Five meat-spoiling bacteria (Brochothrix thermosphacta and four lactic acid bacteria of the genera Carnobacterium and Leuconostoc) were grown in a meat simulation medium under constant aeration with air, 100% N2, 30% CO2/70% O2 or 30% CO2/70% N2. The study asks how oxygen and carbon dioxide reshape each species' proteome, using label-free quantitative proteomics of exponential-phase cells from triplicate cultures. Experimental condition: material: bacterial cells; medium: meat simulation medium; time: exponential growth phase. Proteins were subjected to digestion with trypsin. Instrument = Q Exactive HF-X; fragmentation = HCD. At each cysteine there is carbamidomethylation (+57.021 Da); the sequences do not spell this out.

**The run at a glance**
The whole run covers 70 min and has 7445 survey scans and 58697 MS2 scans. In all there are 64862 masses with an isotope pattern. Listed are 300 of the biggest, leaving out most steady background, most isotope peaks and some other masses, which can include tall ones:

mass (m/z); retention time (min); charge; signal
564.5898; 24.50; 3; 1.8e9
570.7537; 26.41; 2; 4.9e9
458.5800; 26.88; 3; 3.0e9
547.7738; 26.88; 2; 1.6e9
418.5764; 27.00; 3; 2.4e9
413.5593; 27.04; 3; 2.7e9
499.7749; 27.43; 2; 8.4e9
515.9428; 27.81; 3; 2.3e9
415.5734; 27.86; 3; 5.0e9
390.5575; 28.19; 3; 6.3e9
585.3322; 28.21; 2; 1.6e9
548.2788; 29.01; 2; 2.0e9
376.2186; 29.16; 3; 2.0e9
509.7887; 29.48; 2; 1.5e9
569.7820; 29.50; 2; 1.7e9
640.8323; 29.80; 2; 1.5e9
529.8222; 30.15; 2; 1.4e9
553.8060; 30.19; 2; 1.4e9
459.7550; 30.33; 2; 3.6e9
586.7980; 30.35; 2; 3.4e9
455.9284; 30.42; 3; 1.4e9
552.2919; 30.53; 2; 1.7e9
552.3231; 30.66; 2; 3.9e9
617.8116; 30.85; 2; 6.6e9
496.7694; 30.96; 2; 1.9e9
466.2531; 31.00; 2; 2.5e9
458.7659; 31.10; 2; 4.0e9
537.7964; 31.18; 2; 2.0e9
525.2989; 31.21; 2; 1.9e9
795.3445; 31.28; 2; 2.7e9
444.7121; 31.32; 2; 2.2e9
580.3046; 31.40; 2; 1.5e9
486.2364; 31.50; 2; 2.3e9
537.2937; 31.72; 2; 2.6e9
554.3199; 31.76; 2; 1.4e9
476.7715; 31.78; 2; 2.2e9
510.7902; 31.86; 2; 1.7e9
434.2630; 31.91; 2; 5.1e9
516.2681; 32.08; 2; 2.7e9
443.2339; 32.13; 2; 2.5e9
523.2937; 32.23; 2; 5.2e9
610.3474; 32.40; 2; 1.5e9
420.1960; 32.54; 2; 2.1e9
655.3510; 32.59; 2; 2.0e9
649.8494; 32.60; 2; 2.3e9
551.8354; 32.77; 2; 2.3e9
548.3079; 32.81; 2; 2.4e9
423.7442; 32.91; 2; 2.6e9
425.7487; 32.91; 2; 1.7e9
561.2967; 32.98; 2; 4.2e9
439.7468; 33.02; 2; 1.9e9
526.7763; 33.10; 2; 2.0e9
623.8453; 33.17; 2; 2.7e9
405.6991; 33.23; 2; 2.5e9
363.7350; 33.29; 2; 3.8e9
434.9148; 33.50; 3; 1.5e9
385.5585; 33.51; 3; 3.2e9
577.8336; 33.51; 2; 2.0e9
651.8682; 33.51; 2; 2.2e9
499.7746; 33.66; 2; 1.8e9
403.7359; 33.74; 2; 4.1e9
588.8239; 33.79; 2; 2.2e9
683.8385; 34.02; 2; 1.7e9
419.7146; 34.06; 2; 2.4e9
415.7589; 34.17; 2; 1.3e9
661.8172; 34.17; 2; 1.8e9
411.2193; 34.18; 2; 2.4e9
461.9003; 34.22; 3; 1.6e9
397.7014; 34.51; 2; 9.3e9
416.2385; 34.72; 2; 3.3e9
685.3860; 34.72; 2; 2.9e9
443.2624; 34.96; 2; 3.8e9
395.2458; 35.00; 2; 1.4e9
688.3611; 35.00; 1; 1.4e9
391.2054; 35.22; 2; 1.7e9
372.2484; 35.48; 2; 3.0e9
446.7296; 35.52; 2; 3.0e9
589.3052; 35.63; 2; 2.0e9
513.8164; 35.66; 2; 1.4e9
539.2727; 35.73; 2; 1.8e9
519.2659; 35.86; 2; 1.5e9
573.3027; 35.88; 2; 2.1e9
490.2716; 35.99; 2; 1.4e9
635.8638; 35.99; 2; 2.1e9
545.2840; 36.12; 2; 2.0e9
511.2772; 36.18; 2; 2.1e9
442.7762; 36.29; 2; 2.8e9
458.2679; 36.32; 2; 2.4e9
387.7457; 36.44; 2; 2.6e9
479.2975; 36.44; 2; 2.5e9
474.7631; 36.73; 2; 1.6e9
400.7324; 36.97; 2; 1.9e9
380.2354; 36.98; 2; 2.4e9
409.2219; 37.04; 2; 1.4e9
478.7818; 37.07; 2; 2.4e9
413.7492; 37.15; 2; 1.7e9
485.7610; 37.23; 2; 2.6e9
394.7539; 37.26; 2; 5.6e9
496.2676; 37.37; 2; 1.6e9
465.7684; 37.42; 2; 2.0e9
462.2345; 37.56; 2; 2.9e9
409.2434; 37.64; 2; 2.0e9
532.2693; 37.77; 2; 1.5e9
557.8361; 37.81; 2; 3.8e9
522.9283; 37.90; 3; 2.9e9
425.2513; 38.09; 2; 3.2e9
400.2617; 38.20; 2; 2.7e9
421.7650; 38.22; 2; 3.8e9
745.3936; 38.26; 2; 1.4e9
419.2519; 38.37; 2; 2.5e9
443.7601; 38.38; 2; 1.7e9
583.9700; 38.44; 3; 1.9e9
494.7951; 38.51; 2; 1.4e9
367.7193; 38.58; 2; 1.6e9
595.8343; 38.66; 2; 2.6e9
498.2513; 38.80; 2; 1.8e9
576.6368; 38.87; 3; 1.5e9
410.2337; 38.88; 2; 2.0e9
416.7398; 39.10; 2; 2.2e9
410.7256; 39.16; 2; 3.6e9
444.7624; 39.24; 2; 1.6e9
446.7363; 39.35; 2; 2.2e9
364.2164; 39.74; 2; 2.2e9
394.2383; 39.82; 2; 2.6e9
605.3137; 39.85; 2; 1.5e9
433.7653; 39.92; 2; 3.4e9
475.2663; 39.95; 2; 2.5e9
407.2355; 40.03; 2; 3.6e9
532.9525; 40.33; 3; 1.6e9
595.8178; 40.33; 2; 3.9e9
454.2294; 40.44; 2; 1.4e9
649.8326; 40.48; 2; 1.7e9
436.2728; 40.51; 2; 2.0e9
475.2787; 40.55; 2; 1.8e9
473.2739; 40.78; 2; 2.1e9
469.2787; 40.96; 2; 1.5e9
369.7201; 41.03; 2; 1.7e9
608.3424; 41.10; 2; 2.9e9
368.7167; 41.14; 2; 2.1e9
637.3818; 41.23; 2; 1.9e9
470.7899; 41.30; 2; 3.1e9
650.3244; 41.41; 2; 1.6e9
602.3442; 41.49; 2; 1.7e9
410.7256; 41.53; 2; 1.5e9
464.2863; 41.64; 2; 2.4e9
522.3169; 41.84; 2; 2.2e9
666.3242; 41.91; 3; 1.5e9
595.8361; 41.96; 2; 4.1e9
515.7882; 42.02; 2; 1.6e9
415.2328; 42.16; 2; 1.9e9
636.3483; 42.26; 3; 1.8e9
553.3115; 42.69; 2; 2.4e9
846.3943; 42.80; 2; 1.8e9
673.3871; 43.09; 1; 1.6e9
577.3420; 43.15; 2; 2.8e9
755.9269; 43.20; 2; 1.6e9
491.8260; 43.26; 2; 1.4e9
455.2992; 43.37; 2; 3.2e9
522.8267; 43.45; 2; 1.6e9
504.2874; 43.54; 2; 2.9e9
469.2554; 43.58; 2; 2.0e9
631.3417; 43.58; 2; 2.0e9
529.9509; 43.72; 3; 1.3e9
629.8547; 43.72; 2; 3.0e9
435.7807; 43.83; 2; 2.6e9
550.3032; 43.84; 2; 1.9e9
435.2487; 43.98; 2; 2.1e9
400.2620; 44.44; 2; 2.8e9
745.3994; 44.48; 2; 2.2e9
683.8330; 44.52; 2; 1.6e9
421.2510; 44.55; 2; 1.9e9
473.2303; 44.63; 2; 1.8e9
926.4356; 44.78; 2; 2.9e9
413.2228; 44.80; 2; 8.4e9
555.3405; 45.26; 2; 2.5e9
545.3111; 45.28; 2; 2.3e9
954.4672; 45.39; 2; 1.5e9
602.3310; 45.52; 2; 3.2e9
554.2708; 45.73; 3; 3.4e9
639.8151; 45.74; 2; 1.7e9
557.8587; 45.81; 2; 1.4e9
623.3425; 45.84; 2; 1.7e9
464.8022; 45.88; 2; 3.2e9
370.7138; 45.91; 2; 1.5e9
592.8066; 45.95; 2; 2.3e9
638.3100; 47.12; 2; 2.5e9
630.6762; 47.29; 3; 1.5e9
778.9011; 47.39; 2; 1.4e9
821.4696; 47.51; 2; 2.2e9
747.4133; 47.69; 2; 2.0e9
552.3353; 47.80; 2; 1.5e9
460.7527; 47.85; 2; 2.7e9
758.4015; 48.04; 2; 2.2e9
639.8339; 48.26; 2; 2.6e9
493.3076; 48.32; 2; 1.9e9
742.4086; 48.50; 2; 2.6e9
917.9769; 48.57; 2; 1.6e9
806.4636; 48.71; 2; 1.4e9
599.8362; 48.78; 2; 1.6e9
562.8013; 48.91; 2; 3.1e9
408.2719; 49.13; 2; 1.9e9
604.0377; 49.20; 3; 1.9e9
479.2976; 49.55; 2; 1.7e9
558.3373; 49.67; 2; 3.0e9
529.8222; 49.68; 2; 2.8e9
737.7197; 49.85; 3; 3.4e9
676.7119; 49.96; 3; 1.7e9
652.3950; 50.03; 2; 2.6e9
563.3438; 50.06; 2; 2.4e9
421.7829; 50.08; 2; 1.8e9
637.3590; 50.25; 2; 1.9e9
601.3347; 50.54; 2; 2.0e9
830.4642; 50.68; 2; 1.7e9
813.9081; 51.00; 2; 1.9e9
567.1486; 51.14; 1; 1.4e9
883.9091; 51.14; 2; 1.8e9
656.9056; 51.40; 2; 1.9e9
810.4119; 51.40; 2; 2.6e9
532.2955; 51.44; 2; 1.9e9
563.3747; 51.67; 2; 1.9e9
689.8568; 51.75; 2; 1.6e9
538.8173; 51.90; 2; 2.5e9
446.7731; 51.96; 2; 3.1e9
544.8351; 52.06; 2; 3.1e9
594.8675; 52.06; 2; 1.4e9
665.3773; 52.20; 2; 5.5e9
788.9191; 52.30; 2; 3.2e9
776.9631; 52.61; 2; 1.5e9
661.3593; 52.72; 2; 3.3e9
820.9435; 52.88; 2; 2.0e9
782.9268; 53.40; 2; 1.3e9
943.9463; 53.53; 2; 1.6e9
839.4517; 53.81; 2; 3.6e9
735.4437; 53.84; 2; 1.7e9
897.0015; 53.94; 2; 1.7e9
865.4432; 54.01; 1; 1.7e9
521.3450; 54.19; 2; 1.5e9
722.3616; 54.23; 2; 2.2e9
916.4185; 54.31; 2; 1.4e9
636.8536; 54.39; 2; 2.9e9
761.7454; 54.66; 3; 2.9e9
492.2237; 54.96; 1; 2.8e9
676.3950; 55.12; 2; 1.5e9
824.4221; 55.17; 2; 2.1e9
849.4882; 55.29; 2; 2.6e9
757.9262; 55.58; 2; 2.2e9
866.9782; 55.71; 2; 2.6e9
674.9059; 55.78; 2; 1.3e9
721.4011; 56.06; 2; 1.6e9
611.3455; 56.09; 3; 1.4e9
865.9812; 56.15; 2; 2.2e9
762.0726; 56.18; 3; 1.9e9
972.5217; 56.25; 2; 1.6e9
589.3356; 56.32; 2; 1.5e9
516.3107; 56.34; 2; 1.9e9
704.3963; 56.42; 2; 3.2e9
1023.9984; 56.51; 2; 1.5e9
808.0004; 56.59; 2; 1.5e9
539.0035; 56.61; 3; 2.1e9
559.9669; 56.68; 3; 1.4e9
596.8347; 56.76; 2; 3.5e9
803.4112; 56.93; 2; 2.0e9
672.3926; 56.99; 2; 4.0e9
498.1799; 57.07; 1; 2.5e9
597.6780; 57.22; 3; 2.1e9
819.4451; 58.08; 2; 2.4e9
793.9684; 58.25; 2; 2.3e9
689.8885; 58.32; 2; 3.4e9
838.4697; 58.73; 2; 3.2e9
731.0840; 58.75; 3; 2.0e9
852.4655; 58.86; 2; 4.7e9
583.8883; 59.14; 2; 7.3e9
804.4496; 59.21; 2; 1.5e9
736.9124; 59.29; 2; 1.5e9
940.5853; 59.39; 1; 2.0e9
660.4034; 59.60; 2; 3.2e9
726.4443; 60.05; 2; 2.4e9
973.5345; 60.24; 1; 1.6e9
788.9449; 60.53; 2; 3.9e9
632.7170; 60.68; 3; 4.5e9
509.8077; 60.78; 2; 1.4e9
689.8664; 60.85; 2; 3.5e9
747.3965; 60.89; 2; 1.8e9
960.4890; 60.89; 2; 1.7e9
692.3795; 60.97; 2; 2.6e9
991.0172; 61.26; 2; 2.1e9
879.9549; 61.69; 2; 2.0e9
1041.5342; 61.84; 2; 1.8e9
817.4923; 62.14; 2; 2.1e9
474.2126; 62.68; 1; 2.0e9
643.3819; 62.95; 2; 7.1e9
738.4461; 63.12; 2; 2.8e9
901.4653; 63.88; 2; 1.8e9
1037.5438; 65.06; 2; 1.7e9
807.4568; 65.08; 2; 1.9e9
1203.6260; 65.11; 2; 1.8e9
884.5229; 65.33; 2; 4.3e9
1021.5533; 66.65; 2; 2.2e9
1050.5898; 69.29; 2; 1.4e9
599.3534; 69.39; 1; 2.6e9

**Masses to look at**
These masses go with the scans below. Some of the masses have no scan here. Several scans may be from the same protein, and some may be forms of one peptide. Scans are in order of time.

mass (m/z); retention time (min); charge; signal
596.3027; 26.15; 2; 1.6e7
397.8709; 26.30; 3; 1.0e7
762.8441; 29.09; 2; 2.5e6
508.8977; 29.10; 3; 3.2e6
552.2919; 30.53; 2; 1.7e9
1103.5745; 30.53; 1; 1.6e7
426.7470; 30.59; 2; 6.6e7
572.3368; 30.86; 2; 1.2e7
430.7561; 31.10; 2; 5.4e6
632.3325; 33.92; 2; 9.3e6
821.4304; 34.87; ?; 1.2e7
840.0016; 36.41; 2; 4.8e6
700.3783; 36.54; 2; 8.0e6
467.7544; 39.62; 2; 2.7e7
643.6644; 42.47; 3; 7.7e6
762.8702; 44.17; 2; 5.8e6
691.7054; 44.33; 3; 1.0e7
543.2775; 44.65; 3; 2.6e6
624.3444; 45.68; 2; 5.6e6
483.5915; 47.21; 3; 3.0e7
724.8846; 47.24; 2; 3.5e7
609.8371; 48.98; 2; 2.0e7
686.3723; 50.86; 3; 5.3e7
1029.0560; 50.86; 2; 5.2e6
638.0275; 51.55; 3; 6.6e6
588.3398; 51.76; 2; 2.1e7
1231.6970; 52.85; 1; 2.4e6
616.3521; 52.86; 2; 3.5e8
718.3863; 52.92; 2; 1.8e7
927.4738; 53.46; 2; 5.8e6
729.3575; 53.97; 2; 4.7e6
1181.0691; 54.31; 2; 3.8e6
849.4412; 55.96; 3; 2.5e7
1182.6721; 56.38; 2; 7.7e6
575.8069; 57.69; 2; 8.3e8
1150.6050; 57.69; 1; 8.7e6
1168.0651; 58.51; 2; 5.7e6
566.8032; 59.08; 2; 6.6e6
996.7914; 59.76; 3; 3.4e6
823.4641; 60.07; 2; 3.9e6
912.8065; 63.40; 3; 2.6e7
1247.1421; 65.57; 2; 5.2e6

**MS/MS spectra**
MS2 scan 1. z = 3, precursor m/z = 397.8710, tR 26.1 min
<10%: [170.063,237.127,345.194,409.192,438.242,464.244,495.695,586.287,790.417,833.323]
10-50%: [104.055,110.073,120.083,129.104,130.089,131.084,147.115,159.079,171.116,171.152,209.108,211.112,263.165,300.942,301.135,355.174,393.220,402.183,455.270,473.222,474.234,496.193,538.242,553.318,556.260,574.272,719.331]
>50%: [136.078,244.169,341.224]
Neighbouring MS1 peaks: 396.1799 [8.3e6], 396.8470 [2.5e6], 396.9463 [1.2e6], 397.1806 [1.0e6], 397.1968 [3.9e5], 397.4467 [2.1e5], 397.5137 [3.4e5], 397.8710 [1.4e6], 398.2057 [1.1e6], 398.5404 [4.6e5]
Rank 1: TYHATYNPPK (99%)
Peak assignments: [(110.07, "imm. H"), (129.10, "y1-H2O"), (130.09, "y1-NH3"), (136.08, "imm. Y"), (147.12, "y1"), (171.12, "y3++"), (209.11, "internal HA"), (237.13, "a2"), (244.17, "y2"), (301.14, "internal YH"), (341.22, "y3"), (402.18, "b3"), (438.24, "y4-NH3"), (455.27, "y4"), (464.24, "y8++"), (473.22, "b4"), (556.26, "b5-H2O"), (574.27, "b5"), (719.33, "b6-H2O"), (790.42, "y7")]

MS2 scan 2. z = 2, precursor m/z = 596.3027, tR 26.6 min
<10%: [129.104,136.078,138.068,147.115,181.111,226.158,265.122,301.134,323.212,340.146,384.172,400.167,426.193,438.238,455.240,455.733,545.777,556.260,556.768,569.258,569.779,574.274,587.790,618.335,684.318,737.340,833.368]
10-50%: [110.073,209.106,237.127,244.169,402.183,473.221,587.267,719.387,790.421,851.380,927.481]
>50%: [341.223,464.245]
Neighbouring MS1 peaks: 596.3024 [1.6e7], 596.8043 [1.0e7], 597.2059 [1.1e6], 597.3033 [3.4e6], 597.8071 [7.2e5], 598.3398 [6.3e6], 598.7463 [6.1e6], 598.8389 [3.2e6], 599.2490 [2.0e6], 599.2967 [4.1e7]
Same neutral mass as scan 1, in a different charge state and at about the same time. Shared peaks include scan 1's b3, b4, b5, y1, y2, y3, y7 and y8++.
Rank 1: TYHATYNPPK (99%)
Peak assignments: [(110.07, "imm. H"), (129.10, "y1-H2O"), (136.08, "imm. Y"), (147.12, "y1"), (181.11, "internal HA-CO"), (209.11, "internal HA"), (226.16, "y2-H2O"), (237.13, "a2"), (244.17, "y2"), (265.12, "b2"), (301.13, "internal YH"), (323.21, "y3-H2O"), (341.22, "y3"), (384.17, "b3-H2O"), (402.18, "b3"), (426.19, "b7++"), (438.24, "y4-NH3"), (455.24, "y8-H2O++"), (455.73, "y8-NH3++"), (464.25, "y8++"), (473.22, "b4"), (545.78, "y9++"), (556.26, "b5-H2O"), (574.27, "b5"), (587.79, "p-NH3++"), (618.34, "y5"), (719.39, "y6"), (737.34, "b6"), (790.42, "y7"), (833.37, "b7-H2O"), (851.38, "b7"), (927.48, "y8")]

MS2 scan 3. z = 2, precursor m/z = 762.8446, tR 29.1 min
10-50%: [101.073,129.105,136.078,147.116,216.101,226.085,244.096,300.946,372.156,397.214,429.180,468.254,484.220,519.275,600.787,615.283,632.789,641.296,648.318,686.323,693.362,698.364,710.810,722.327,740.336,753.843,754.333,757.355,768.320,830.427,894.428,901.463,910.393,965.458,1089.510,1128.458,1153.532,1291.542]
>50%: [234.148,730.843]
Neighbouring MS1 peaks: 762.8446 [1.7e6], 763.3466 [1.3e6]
Rank 1: NEQGMAHAAM(+15.99)AYSK (99%)
Peak assignments: [(101.07, "imm. Q"), (129.11, "y1-H2O"), (136.08, "imm. Y"), (147.12, "y1"), (216.10, "a2"), (226.09, "b2-H2O"), (234.15, "y2"), (244.10, "b2"), (372.16, "b3"), (397.21, "y3"), (429.18, "b4"), (468.25, "y4"), (615.28, "y5"), (632.79, "y12-NH3++"), (641.30, "y12++"), (686.32, "y6"), (693.36, "y7-CH4SO"), (730.84, "p-CH4SO++"), (740.34, "y7-NH3"), (753.84, "p-H2O++"), (754.33, "p-NH3++"), (757.36, "y7"), (768.32, "b7"), (830.43, "y8-CH4SO"), (894.43, "y8"), (901.46, "y9-CH4SO"), (910.39, "b9"), (965.46, "y9"), (1128.46, "b11"), (1153.53, "y11"), (1291.54, "b12")]

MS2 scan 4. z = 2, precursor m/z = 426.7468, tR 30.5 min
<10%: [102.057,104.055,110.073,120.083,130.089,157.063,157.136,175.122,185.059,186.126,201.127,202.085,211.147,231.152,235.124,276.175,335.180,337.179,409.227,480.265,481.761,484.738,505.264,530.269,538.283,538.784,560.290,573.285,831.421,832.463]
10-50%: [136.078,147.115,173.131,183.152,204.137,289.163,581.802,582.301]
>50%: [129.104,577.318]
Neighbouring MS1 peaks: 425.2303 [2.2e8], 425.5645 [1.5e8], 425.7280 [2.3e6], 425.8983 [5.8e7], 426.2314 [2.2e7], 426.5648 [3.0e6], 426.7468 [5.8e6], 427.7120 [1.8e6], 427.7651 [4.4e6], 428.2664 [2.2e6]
Rank 1: FKPASFR (60%)
Peak assignments: [(120.08, "imm. F"), (175.12, "y1"), (276.18, "b2"), (289.16, "y5++"), (409.23, "y3"), (480.27, "y4"), (560.29, "y5-NH3"), (577.32, "y5")]

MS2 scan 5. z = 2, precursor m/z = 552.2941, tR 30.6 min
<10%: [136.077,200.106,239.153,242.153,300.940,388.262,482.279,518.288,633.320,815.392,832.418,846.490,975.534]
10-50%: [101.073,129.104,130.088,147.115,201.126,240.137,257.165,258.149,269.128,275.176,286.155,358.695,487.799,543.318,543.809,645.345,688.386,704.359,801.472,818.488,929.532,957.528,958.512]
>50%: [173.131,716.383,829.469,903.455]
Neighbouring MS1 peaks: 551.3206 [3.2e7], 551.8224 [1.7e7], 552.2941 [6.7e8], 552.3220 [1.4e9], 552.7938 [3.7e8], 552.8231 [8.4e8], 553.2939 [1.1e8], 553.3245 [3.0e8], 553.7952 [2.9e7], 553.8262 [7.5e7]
Rank 1: TVAQADELEK (90%)
Peak assignments: [(101.07, "imm. Q"), (129.10, "y1-H2O"), (130.09, "y1-NH3"), (147.12, "y1"), (173.13, "a2"), (201.13, "b2"), (258.15, "y2-H2O"), (518.29, "y4"), (633.32, "y5"), (704.36, "y6"), (815.39, "y7-NH3"), (832.42, "y7"), (903.46, "y8")]
Further peaks fit a co-eluting peptide: ERPVYALQK (2+), giving y2 275.18, b2 286.16, y3 388.26, b4 482.28, b5 645.35, b6 716.38, y7 818.49, b7 829.47, b8 957.53

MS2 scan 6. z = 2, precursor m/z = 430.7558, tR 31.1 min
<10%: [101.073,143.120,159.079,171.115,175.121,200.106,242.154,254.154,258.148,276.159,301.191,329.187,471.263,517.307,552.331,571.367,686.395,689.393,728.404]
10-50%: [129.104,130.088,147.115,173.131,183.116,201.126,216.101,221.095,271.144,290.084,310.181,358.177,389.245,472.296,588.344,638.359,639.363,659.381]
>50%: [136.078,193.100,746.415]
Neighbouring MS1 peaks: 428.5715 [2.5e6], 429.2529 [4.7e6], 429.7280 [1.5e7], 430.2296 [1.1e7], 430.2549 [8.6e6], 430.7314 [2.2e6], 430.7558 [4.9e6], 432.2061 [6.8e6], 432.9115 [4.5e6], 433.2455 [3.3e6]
Rank 1: no reliable match

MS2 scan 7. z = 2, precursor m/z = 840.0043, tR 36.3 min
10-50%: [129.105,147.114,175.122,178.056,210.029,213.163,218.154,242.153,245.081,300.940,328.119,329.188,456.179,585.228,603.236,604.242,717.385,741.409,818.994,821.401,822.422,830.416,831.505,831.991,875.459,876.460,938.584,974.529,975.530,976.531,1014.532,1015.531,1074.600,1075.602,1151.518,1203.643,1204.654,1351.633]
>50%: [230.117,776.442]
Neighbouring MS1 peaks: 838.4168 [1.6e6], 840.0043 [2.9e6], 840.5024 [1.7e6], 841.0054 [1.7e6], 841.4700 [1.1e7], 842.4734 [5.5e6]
Rank 1: IQQSQRPVIIVGGGAR (60%)
Peak assignments: [(175.12, "y1"), (242.15, "b2"), (741.41, "b6"), (938.58, "y10")]

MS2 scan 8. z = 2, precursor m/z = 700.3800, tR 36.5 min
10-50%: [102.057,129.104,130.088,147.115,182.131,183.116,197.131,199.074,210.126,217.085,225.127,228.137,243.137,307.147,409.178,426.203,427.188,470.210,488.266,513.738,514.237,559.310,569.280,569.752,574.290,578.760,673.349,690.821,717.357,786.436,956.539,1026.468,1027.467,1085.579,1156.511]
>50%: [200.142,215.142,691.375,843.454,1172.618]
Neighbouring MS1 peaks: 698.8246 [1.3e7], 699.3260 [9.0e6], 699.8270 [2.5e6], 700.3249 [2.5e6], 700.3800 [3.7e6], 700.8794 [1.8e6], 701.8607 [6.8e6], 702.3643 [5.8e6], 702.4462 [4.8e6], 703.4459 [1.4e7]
Rank 1: QVSELGLNAQQGR (99%)
Peak assignments: [(102.06, "imm. E"), (199.07, "internal SE-H2O"), (200.14, "a2"), (210.13, "b2-H2O"), (215.14, "internal EL-CO"), (217.09, "internal SE"), (225.13, "internal EL-H2O"), (228.14, "b2"), (243.14, "internal EL"), (426.20, "b4-H2O"), (427.19, "b4-NH3"), (488.27, "y4"), (559.31, "y5"), (673.35, "y6"), (691.38, "p-H2O++"), (786.44, "y7"), (843.45, "y8"), (956.54, "y9"), (1085.58, "y10"), (1172.62, "y11")]

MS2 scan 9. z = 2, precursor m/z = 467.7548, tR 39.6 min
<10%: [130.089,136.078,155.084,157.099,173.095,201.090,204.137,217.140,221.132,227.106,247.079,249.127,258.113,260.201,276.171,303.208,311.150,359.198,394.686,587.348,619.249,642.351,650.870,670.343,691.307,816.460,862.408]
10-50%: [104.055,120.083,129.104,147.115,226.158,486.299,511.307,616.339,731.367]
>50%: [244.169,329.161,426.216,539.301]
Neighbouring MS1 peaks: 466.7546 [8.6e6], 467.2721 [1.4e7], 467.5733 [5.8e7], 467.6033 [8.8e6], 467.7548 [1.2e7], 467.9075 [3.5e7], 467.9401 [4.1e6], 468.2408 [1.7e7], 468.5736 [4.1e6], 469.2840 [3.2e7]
Rank 1: EAFTPEIK (98%)
Peak assignments: [(120.08, "imm. F"), (129.10, "y1-H2O"), (130.09, "y1-NH3"), (147.12, "y1"), (173.10, "a2"), (201.09, "b2"), (260.20, "y2"), (359.20, "y6-NH3++"), (486.30, "y4"), (587.35, "y5")]
Further peaks fit a co-eluting peptide: RGDPLMDGSIDPK (3+), giving y2 244.17, b3 329.16, b4 426.22, b5 539.30, y6 616.34, b6 670.34, y7 731.37, y8 862.41

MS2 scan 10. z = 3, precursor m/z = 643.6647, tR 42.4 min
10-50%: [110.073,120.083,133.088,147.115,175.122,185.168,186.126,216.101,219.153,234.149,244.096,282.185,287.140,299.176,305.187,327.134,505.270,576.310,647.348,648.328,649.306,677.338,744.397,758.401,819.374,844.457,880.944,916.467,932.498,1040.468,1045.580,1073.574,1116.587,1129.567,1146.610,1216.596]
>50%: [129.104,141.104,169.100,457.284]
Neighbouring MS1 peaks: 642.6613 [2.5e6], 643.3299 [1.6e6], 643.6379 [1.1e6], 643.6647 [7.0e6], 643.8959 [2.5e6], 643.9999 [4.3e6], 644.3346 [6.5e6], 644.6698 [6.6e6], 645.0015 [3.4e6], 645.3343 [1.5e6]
Rank 1: PAIFFHSPEQQAAAEASK (99%)
Peak assignments: [(110.07, "imm. H"), (120.08, "imm. F"), (129.10, "y1-H2O"), (141.10, "a2"), (147.12, "y1"), (169.10, "b2"), (234.15, "y2"), (282.19, "b3"), (305.19, "y3"), (505.27, "y5"), (576.31, "y6"), (647.35, "y7"), (677.34, "b12++"), (880.94, "y16++"), (916.47, "y17++"), (1129.57, "y11"), (1216.60, "y12")]

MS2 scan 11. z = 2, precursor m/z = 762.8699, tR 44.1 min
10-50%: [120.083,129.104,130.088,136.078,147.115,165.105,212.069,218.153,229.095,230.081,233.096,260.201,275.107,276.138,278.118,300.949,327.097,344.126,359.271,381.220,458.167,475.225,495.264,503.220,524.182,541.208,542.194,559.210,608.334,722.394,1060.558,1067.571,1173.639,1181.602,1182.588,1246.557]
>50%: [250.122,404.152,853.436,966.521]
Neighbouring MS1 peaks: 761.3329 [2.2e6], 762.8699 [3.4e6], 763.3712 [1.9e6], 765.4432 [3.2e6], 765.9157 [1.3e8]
Rank 1: DNNNTIMNINYAK (99%)
Peak assignments: [(129.10, "y1-H2O"), (130.09, "y1-NH3"), (136.08, "imm. Y"), (147.12, "y1"), (212.07, "b2-H2O"), (218.15, "y2"), (229.10, "internal NN"), (230.08, "b2"), (250.12, "internal NY-CO"), (278.12, "internal NY"), (327.10, "b3-NH3"), (344.13, "b3"), (381.22, "y3"), (458.17, "b4"), (495.26, "y4"), (541.21, "b5-H2O"), (542.19, "b5-NH3"), (722.39, "y6"), (853.44, "y7"), (966.52, "y8"), (1067.57, "y9")]

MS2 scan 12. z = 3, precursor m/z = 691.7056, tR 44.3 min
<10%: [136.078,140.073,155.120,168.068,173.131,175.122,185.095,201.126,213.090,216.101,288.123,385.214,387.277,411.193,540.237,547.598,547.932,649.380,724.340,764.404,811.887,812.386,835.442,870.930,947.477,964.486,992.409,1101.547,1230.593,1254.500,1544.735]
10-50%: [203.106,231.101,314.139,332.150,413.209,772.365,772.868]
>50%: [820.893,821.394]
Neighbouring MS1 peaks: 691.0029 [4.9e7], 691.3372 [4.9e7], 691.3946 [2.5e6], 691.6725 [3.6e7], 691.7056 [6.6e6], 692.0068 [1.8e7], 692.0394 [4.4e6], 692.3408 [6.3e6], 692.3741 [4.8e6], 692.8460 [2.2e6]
Rank 1: SQIVM(+15.99)SELVHPEYQAVVK (60%)
Peak assignments: [(136.08, "imm. Y"), (173.13, "y3++"), (216.10, "b2"), (820.89, "b14-NH3++"), (821.39, "b14-NH3++ 13C")]

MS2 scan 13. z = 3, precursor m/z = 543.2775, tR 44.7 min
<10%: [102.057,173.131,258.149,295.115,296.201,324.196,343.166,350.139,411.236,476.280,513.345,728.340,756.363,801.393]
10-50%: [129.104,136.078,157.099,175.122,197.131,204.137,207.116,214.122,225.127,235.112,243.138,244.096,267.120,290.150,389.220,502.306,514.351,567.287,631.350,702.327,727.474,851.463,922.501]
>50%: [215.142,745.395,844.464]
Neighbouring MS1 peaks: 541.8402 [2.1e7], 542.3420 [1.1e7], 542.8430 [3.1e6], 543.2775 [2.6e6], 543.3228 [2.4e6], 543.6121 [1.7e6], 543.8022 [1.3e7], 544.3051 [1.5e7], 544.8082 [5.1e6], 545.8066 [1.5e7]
Rank 1: GVEIADELVESSHSR (90%)
Peak assignments: [(129.10, "a2"), (157.10, "b2"), (175.12, "y1"), (235.11, "y4-NH3++"), (258.15, "a3"), (567.29, "b6-H2O"), (702.33, "y6"), (801.39, "y7")]

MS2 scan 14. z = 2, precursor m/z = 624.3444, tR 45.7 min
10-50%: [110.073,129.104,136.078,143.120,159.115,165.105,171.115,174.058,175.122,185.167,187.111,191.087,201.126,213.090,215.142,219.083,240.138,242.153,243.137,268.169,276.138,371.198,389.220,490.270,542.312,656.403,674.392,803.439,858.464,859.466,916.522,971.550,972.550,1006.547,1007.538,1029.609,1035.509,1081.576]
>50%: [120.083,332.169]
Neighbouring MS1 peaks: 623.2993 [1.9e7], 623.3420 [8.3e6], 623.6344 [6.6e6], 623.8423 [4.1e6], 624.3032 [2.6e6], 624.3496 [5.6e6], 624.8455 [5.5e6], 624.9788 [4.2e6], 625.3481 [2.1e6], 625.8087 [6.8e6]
Rank 1: M(+15.99)AILEAITNQK (99%)
Peak assignments: [(129.10, "y1-H2O"), (191.09, "a2"), (219.08, "b2"), (268.17, "b3-CH4SO"), (332.17, "b3"), (389.22, "y3"), (490.27, "y4"), (542.31, "y10-NH3++"), (674.39, "y6"), (803.44, "y7"), (859.47, "b8"), (916.52, "y8"), (1029.61, "y9")]

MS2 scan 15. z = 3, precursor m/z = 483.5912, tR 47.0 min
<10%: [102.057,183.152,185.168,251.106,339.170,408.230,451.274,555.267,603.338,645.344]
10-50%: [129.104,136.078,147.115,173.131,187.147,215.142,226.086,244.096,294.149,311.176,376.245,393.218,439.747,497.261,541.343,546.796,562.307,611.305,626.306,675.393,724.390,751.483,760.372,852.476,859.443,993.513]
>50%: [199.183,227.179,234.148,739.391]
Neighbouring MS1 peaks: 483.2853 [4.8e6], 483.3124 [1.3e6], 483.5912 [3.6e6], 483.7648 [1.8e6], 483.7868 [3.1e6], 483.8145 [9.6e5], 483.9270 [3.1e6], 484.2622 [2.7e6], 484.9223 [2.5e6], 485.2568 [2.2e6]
Rank 1: ENIVDYLRPDSK (99%)
Peak assignments: [(102.06, "a1"), (129.10, "y1-H2O"), (136.08, "imm. Y"), (147.12, "y1"), (226.09, "b2-H2O"), (234.15, "y2"), (244.10, "b2"), (339.17, "b3-H2O"), (439.75, "y7++"), (497.26, "y8++"), (546.80, "y9++"), (603.34, "y10++"), (993.51, "y8")]
Further peaks fit a co-eluting peptide: LLIAM(+15.99)FNK (2+), giving b2 227.18, y3 408.23, y4 555.27, y5 626.31, y6 739.39, y7 852.48

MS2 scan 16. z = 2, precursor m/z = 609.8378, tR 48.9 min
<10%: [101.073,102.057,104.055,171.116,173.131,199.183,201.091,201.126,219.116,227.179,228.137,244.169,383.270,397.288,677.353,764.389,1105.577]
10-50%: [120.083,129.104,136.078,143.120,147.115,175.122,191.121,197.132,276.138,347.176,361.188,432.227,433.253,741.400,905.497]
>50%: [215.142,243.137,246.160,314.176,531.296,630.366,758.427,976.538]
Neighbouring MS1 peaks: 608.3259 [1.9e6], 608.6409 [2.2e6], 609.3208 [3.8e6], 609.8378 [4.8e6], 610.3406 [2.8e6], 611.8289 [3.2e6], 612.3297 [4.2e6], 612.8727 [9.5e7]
Rank 1: LEAFQVVADAR (99%)
Peak assignments: [(101.07, "imm. Q"), (102.06, "imm. E"), (120.08, "imm. F"), (143.12, "internal VA-CO"), (171.12, "internal VA"), (175.12, "y1"), (191.12, "internal AF-CO"), (201.09, "internal EA"), (215.14, "a2"), (219.12, "internal AF"), (228.14, "internal QV"), (243.14, "b2"), (246.16, "y2"), (276.14, "internal FQ"), (314.18, "b3"), (347.18, "internal AFQ"), (361.19, "y3"), (432.23, "y4"), (531.30, "y5"), (630.37, "y6"), (741.40, "y7-NH3"), (758.43, "y7"), (905.50, "y8"), (976.54, "y9"), (1105.58, "y10")]

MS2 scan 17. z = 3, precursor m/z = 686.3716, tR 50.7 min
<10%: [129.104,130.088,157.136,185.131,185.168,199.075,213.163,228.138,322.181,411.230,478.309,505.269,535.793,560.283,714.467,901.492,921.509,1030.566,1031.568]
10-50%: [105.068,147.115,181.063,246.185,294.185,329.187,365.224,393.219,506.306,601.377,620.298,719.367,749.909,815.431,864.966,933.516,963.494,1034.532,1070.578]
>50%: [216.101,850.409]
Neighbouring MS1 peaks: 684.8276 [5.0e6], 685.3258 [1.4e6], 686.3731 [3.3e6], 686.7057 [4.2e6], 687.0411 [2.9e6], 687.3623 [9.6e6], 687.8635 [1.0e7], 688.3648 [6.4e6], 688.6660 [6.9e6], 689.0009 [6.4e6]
Rank 1: SQIVMSELVHPEYQAVVK (90%)
Peak assignments: [(129.10, "y1-H2O"), (130.09, "y1-NH3"), (147.12, "y1"), (185.17, "internal IV-CO"), (199.08, "b2-NH3"), (213.16, "internal IV"), (216.10, "b2"), (246.19, "y2"), (329.19, "b3"), (411.23, "b4-NH3"), (535.79, "y9++"), (749.91, "y13++"), (815.43, "y14++"), (864.97, "y15++"), (921.51, "y16++"), (933.52, "y8"), (1070.58, "y9")]

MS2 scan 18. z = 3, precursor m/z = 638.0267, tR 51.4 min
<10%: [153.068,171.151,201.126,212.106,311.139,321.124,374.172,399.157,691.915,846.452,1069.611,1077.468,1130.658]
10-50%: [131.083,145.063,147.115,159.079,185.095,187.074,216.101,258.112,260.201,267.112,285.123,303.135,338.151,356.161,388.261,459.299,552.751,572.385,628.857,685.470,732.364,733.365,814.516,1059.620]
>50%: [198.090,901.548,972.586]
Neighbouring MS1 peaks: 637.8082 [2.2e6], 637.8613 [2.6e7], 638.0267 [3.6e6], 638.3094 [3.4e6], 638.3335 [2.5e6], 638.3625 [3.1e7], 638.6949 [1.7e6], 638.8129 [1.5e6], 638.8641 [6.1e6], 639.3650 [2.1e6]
Rank 1: ETGELSLLATTQHAIVTK (60%)
Peak assignments: [(147.12, "y1"), (399.16, "b4-H2O"), (691.92, "y13++"), (1069.61, "y10")]

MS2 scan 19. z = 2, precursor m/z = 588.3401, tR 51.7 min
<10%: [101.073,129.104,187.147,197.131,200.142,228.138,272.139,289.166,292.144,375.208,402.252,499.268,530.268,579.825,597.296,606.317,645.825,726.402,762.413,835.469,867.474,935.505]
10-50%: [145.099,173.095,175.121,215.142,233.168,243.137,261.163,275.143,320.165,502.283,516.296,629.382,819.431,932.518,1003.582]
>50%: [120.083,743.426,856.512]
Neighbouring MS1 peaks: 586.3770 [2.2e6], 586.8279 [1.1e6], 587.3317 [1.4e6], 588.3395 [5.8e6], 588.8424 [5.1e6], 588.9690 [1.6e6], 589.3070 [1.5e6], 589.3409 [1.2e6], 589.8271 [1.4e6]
Rank 1: TAFLNININR (99%)
Peak assignments: [(120.08, "imm. F"), (145.10, "a2"), (173.10, "b2"), (175.12, "y1"), (200.14, "internal LN-CO"), (228.14, "internal LN"), (233.17, "internal FL-CO"), (261.16, "internal FL"), (272.14, "y2-NH3"), (289.17, "y2"), (320.17, "b3"), (375.21, "internal FLN"), (402.25, "y3"), (499.27, "y4-NH3"), (516.30, "y4"), (530.27, "b5-NH3"), (579.83, "p-NH3++"), (629.38, "y5"), (726.40, "y6-NH3"), (743.43, "y6"), (856.51, "y7"), (1003.58, "y8")]

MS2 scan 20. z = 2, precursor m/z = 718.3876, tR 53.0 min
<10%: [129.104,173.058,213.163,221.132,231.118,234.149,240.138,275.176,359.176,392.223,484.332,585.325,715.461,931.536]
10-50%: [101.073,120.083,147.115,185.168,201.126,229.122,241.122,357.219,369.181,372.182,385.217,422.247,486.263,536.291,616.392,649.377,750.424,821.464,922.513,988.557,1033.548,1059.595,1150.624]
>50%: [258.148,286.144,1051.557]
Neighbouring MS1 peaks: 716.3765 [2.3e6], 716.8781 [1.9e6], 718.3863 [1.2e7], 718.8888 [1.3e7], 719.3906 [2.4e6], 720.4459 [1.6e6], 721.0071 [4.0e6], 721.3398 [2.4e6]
Rank 1: N(+0.98)GLVETATLNFQK (98%)
Peak assignments: [(101.07, "imm. Q"), (120.08, "imm. F"), (129.10, "y1-H2O"), (147.12, "y1"), (173.06, "b2"), (185.17, "internal LV-CO"), (201.13, "internal VE-CO"), (213.16, "internal LV"), (229.12, "internal VE"), (258.15, "a3"), (275.18, "y2"), (286.14, "b3"), (357.22, "a4"), (385.22, "b4"), (422.25, "y3"), (536.29, "y4"), (649.38, "y5"), (750.42, "y6"), (821.46, "y7"), (922.51, "y8"), (1033.55, "y9-H2O"), (1051.56, "y9"), (1150.62, "y10")]

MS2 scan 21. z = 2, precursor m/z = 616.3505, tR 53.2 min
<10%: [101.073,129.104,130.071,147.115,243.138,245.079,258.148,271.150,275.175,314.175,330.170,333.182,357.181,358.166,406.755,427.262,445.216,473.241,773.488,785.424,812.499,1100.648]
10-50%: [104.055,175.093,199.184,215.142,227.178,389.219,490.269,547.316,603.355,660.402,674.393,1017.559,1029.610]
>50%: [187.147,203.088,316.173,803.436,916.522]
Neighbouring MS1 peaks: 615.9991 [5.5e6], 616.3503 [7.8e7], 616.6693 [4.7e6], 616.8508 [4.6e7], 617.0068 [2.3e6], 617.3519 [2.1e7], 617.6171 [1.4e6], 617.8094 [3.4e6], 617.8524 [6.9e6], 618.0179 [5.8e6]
Relative to scan 14, this peptide measures about 15.99 Da lighter. The peaks in common include that scan's y3, y4, y6, y7, y8 and y9. Shifted by that mass: scan 14's b3 to 316.17.
Rank 1: MAILEAITNQK (99%)
Peak assignments: [(101.07, "imm. Q"), (104.06, "imm. M"), (129.10, "y1-H2O"), (147.12, "y1"), (175.09, "a2"), (199.18, "internal IL-CO"), (203.09, "b2"), (227.18, "internal IL"), (243.14, "internal LE"), (258.15, "y2-NH3"), (275.18, "y2"), (314.18, "internal LEA"), (316.17, "b3"), (389.22, "y3"), (427.26, "internal AILE"), (473.24, "y4-NH3"), (490.27, "y4"), (603.36, "y5"), (674.39, "y6"), (785.42, "y7-H2O"), (803.44, "y7"), (916.52, "y8"), (1029.61, "y9"), (1100.65, "y10")]
Further peaks fit a co-eluting peptide: TIDELITLDAK (2+), giving b2 215.14, b3 330.17, y3 333.18, y5 547.32, y6 660.40, y7 773.49, y9 1017.56

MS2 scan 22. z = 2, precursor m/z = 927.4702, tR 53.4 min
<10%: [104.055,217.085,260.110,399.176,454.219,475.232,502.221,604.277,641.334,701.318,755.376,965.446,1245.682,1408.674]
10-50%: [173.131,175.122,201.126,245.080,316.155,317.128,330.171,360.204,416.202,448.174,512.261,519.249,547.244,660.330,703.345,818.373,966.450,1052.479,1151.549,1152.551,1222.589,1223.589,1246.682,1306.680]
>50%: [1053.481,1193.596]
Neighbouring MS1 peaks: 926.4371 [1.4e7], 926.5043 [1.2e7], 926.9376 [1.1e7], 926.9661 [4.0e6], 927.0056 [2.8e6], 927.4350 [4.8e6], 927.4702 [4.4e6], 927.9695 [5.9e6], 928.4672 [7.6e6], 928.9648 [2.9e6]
Rank 1: MGMQVIPFDASQSSINK as its M+1 isotope (85%)
Peak assignments: [(104.06, "imm. M"), (416.20, "internal GMQV"), (448.17, "b4"), (519.25, "a5"), (547.24, "b5"), (660.33, "b6"), (1193.60, "y11"), (1306.68, "y12")]

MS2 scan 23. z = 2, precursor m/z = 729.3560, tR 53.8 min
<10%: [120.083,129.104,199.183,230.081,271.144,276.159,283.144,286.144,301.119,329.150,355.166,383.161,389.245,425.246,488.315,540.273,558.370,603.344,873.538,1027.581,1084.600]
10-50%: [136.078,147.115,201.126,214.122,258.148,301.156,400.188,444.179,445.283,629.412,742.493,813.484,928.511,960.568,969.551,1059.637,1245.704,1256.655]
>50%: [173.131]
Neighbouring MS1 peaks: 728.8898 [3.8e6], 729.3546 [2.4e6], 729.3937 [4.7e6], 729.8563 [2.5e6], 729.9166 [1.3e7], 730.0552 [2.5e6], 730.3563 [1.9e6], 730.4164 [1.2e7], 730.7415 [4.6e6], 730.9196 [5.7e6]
Rank 1: unassigned

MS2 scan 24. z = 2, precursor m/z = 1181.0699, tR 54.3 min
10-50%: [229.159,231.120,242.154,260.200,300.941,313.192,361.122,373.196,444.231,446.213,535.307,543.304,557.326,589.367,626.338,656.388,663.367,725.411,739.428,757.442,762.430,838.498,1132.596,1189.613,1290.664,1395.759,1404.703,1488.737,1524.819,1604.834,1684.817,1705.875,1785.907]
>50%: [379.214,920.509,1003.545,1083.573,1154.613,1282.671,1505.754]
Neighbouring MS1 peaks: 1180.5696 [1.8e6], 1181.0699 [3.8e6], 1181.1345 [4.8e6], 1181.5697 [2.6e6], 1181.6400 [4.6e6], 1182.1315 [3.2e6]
Rank 1: MDNLTTCEIQAYGTVQGVGFR as its M+1 isotope (99%)
Peak assignments: [(313.19, "internal IQA"), (361.12, "b3"), (379.21, "y3"), (535.31, "y5"), (663.37, "y6"), (762.43, "y7"), (920.51, "y9"), (1083.57, "y10"), (1154.61, "y11"), (1282.67, "y12"), (1395.76, "y13")]

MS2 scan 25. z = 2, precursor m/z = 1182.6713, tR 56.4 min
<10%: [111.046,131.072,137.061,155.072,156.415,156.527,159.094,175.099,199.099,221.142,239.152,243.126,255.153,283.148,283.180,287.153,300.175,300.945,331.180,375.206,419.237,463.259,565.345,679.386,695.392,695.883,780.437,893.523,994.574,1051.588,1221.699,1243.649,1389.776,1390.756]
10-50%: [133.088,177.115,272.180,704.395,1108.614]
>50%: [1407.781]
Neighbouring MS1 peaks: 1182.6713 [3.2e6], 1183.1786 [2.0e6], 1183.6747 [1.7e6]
Rank 1: unidentified

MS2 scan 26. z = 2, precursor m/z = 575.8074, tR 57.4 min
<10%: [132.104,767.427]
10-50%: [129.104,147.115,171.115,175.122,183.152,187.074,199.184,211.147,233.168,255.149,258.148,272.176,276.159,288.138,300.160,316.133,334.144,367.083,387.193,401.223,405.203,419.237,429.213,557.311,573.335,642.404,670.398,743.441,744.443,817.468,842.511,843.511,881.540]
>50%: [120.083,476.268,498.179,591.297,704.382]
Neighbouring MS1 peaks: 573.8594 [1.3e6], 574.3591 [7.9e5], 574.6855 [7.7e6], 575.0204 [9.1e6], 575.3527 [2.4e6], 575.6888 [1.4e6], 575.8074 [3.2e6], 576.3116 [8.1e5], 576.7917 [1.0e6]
Rank 1: EGFLLDGFPR (99%)
Peak assignments: [(120.08, "imm. F"), (175.12, "y1"), (187.07, "b2"), (255.15, "y2-NH3"), (272.18, "y2"), (316.13, "b3-H2O"), (334.14, "b3"), (476.27, "y4"), (591.30, "y5"), (704.38, "y6"), (817.47, "y7")]
Further peaks fit a co-eluting peptide: RAESLLPIVGLPESIK (3+), giving y1 147.12, b5 557.31, y5 573.34, b6 670.40, y7 743.44, y8 842.51

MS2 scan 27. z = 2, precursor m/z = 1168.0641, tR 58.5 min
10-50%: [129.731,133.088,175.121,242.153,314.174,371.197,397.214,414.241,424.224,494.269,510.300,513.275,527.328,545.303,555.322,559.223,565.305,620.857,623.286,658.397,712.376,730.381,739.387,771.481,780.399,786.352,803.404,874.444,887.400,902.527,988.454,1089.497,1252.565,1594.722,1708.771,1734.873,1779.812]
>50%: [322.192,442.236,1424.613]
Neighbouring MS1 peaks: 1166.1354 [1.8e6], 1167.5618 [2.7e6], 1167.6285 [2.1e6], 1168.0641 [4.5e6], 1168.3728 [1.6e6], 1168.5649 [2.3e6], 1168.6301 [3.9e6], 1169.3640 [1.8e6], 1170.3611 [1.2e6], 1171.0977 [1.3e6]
Rank 1: AGLEAIANGLGDYTTTYGEDFR as its M+1 isotope (99%)
Peak assignments: [(175.12, "y1"), (242.15, "b3"), (314.17, "internal LEA"), (322.19, "y2"), (371.20, "b4"), (414.24, "a5"), (424.22, "b5-H2O"), (442.24, "b5"), (527.33, "a6"), (555.32, "b6"), (623.29, "y5"), (780.40, "b9-NH3"), (786.35, "y6"), (887.40, "y7"), (988.45, "y8"), (1089.50, "y9"), (1252.57, "y10"), (1424.61, "y12"), (1594.72, "y14"), (1708.77, "y15"), (1779.81, "y16")]

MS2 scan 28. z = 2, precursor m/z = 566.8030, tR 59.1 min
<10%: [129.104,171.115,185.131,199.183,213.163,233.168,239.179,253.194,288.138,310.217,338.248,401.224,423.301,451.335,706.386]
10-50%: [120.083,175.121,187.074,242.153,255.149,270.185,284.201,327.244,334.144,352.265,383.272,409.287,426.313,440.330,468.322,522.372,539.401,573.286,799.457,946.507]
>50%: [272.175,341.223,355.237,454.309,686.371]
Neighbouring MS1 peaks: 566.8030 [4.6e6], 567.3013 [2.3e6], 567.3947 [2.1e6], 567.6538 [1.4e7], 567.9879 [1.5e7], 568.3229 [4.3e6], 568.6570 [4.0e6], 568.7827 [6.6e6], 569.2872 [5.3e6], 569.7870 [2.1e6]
Relative to scan 26, the neutral mass is about 18.01 Da lighter. Recurring here: scan 26's b2, b3, y1 and y2. Moved by the same mass: that scan's y5 to 573.29, y6 to 686.37, y7 to 799.46.
Rank 1: EGFLLD(-18.01)GFPR (85%)
Peak assignments: [(120.08, "imm. F"), (175.12, "y1"), (187.07, "b2"), (255.15, "y2-NH3"), (272.18, "y2"), (334.14, "b3"), (573.29, "y5"), (686.37, "y6"), (799.46, "y7")]

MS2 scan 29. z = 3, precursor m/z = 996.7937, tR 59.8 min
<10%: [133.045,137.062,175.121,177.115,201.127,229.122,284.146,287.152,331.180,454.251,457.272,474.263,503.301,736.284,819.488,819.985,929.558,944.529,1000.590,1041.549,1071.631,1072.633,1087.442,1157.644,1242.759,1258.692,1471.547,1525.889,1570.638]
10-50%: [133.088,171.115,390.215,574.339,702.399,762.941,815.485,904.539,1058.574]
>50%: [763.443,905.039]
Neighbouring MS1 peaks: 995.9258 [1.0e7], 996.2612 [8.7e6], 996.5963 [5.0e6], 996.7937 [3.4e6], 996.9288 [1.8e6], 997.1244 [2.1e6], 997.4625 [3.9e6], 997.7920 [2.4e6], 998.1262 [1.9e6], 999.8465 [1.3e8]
Rank 1: DLEECYHFFDDVCTVNEIQALSQR (99%)
Peak assignments: [(133.05, "imm. C(cam)"), (175.12, "y1"), (201.13, "a2"), (229.12, "b2"), (390.22, "y3"), (503.30, "y4"), (574.34, "y5"), (702.40, "y6"), (736.28, "b11++"), (815.49, "y7"), (944.53, "y8"), (1041.55, "y9-NH3"), (1058.57, "y9"), (1087.44, "b17++"), (1157.64, "y10"), (1258.69, "y11"), (1570.64, "b12")]

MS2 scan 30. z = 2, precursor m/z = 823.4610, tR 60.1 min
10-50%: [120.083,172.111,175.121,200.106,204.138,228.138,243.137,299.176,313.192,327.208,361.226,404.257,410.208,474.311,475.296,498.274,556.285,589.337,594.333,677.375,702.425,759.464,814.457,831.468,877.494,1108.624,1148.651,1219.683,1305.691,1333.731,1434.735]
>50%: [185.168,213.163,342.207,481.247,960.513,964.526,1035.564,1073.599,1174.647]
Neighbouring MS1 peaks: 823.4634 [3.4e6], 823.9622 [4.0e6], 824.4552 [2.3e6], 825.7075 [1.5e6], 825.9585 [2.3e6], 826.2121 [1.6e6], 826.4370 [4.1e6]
Rank 1: QALNALASSIAMASLGK (99%)
Peak assignments: [(172.11, "a2"), (200.11, "b2"), (204.14, "y2"), (228.14, "internal LN"), (299.18, "internal ALN"), (313.19, "b3"), (404.26, "y4"), (410.21, "b4-NH3"), (475.30, "y5"), (481.25, "b5-NH3"), (498.27, "b5"), (594.33, "b6-NH3"), (677.38, "y7"), (814.46, "p-H2O++"), (877.49, "y9"), (964.53, "y10"), (1035.56, "y11"), (1148.65, "y12"), (1219.68, "y13"), (1333.73, "y14")]

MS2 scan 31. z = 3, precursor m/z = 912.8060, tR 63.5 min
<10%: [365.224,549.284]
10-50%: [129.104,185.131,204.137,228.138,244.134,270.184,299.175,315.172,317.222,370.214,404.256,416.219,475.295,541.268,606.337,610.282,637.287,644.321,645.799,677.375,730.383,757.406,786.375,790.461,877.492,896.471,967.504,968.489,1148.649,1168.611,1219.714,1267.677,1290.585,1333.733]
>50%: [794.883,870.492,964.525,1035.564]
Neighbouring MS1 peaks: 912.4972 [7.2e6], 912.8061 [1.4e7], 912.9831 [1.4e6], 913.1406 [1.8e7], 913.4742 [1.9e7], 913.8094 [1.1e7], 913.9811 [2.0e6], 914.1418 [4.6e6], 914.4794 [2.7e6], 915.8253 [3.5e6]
Against scan 30, this peptide measures about 1090.49 Da heavier. Recurring here: that scan's y4, y5, y7, y9, y10, y11, y12 and y14. Shifted by that mass: that scan's b2 to 1290.59 (b12 here).
Rank 1: DKATSNICSNQALNALASSIAMASLGK (99%)
Peak assignments: [(129.10, "y1-H2O"), (185.13, "internal AL"), (204.14, "y2"), (228.14, "internal NI"), (244.13, "b2"), (299.18, "internal ALN"), (315.17, "b3"), (317.22, "y3"), (370.21, "internal ALNA"), (404.26, "y4"), (416.22, "b4"), (475.30, "y5"), (606.34, "y6"), (610.28, "b11++"), (637.29, "b12-NH3++"), (645.80, "b12++"), (677.38, "y7"), (730.38, "b7"), (786.38, "b15-NH3++"), (790.46, "y8"), (794.88, "b15++"), (877.49, "y9"), (964.53, "y10"), (1035.56, "y11"), (1148.65, "y12"), (1290.59, "b12"), (1333.73, "y14")]

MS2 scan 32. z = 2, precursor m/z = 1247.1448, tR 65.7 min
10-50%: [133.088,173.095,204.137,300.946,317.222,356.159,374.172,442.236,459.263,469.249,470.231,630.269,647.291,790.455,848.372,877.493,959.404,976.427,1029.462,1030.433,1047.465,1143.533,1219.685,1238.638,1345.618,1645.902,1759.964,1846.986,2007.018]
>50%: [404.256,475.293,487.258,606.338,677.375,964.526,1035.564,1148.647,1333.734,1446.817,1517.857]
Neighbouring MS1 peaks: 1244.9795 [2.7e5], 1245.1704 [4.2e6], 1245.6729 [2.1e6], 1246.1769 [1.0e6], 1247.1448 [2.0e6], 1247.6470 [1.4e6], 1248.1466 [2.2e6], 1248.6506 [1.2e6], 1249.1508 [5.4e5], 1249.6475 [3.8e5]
Compared with scan 31, the neutral mass is about 243.12 Da lighter. Recurring here: that scan's y6, y7, y8, y9, y10, y11, y12 and y14. Shifted by that mass: that scan's b4 to 173.10 (b2 here), b7 to 487.26 (b5 here), b12 to 1047.47 (b10 here).
Rank 1: ATSNICSNQALNALASSIAMASLGK (99%)
Peak assignments: [(173.10, "b2"), (204.14, "y2"), (317.22, "y3"), (356.16, "b4-H2O"), (374.17, "b4"), (404.26, "y4"), (459.26, "a5"), (469.25, "b5-H2O"), (470.23, "b5-NH3"), (475.29, "y5"), (487.26, "b5"), (606.34, "y6"), (630.27, "b6-NH3"), (647.29, "b6"), (677.38, "y7"), (790.46, "y8"), (848.37, "b8"), (877.49, "y9"), (959.40, "b9-NH3"), (964.53, "y10"), (976.43, "b9"), (1029.46, "b10-H2O"), (1030.43, "b10-NH3"), (1035.56, "y11"), (1047.47, "b10"), (1143.53, "b11-NH3"), (1148.65, "y12"), (1219.69, "y13"), (1238.64, "p-NH3++"), (1333.73, "y14"), (1446.82, "y15"), (1517.86, "y16"), (1645.90, "y17"), (1759.96, "y18"), (1846.99, "y19"), (2007.02, "y20")]

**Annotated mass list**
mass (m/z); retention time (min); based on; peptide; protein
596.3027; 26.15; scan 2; TYHATYNPPK; adk
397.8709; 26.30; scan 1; TYHATYNPPK; adk
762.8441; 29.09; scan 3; NEQGMAHAAM(+15.99)AYSK; iolD
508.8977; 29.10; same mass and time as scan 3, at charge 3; NEQGMAHAAM(+15.99)AYSK; iolD
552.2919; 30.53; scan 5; TVAQADELEK; adk
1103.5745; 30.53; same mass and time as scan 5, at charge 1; TVAQADELEK; adk
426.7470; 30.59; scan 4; FKPASFR (uncertain); yneP, if the peptide is right
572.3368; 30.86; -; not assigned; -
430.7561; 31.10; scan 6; not assigned; -
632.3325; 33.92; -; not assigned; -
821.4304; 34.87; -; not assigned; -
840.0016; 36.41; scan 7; IQQSQRPVIIVGGGAR (uncertain); iolD, if the peptide is right
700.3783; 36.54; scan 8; QVSELGLNAQQGR; MarR family transcriptional regulator (A0A1D2LLG5)
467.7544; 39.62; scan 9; EAFTPEIK; iolD
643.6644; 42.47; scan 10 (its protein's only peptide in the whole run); PAIFFHSPEQQAAAEASK; msrA (rests on one peptide)
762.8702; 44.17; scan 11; DNNNTIMNINYAK; iolD
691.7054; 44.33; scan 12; SQIVM(+15.99)SELVHPEYQAVVK (uncertain); gcvPA, if the peptide is right
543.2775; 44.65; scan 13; GVEIADELVESSHSR; pyrB
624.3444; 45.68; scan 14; M(+15.99)AILEAITNQK; pyrB
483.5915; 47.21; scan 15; ENIVDYLRPDSK; metK
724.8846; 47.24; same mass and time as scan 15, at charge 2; ENIVDYLRPDSK; metK
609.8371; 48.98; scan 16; LEAFQVVADAR; iolD
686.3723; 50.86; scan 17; SQIVMSELVHPEYQAVVK; gcvPA
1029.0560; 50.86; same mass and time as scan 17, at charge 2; SQIVMSELVHPEYQAVVK; gcvPA
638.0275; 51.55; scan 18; ETGELSLLATTQHAIVTK (uncertain); yneP, if the peptide is right
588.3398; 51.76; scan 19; TAFLNININR; iolD
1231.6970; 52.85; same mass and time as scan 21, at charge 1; MAILEAITNQK; pyrB
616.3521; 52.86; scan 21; MAILEAITNQK; pyrB
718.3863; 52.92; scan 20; N(+0.98)GLVETATLNFQK; gcvPA
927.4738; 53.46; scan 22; MGMQVIPFDASQSSINK as its M+1 isotope; pyrB
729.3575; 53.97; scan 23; not assigned; -
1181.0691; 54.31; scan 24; MDNLTTCEIQAYGTVQGVGFR as its M+1 isotope; acyP
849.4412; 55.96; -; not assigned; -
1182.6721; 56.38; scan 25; not assigned; -
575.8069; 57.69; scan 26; EGFLLDGFPR; adk
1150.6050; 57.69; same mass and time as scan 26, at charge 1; EGFLLDGFPR; adk
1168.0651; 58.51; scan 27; AGLEAIANGLGDYTTTYGEDFR as its M+1 isotope; iolD
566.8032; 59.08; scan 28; EGFLLD(-18.01)GFPR; adk
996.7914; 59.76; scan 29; DLEECYHFFDDVCTVNEIQALSQR; yerC
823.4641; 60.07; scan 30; QALNALASSIAMASLGK; gcvPA
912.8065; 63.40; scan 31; DKATSNICSNQALNALASSIAMASLGK; gcvPA
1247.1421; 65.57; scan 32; ATSNICSNQALNALASSIAMASLGK; gcvPA

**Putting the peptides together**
- Scans 1, 2, 5, 26 and 28: 3 peptides of Adenylate kinase (adk, A0A1D2KD15). These scans cover residues 79-98 and 136-145 of its 214 residues.
- Scans 3, 9, 11, 16, 19 and 27: 6 peptides of 3D-(3,5/4)-trihydroxycyclohexane-1,2-dione acylhydrolase (Decyclizing) (iolD, A0A1D2LCV4). These scans cover residues 64-77, 321-330, 336-368, 389-396 and 542-554 of its 635 residues. Scan 7 may belong here too.
- Scans 13, 14, 21 and 22: 3 peptides of Aspartate carbamoyltransferase (pyrB, A0A1D2LD53). These scans cover residues 60-76, 257-271 and 284-294 of its 297 residues.
- Scans 17, 20, 30, 31 and 32: 5 peptides of Probable glycine dehydrogenase (decarboxylating) subunit 1 (gcvPA, A0A1D2LBI4). These scans cover residues 157-174 and 323-362 of its 448 residues. Scan 12 may belong here too.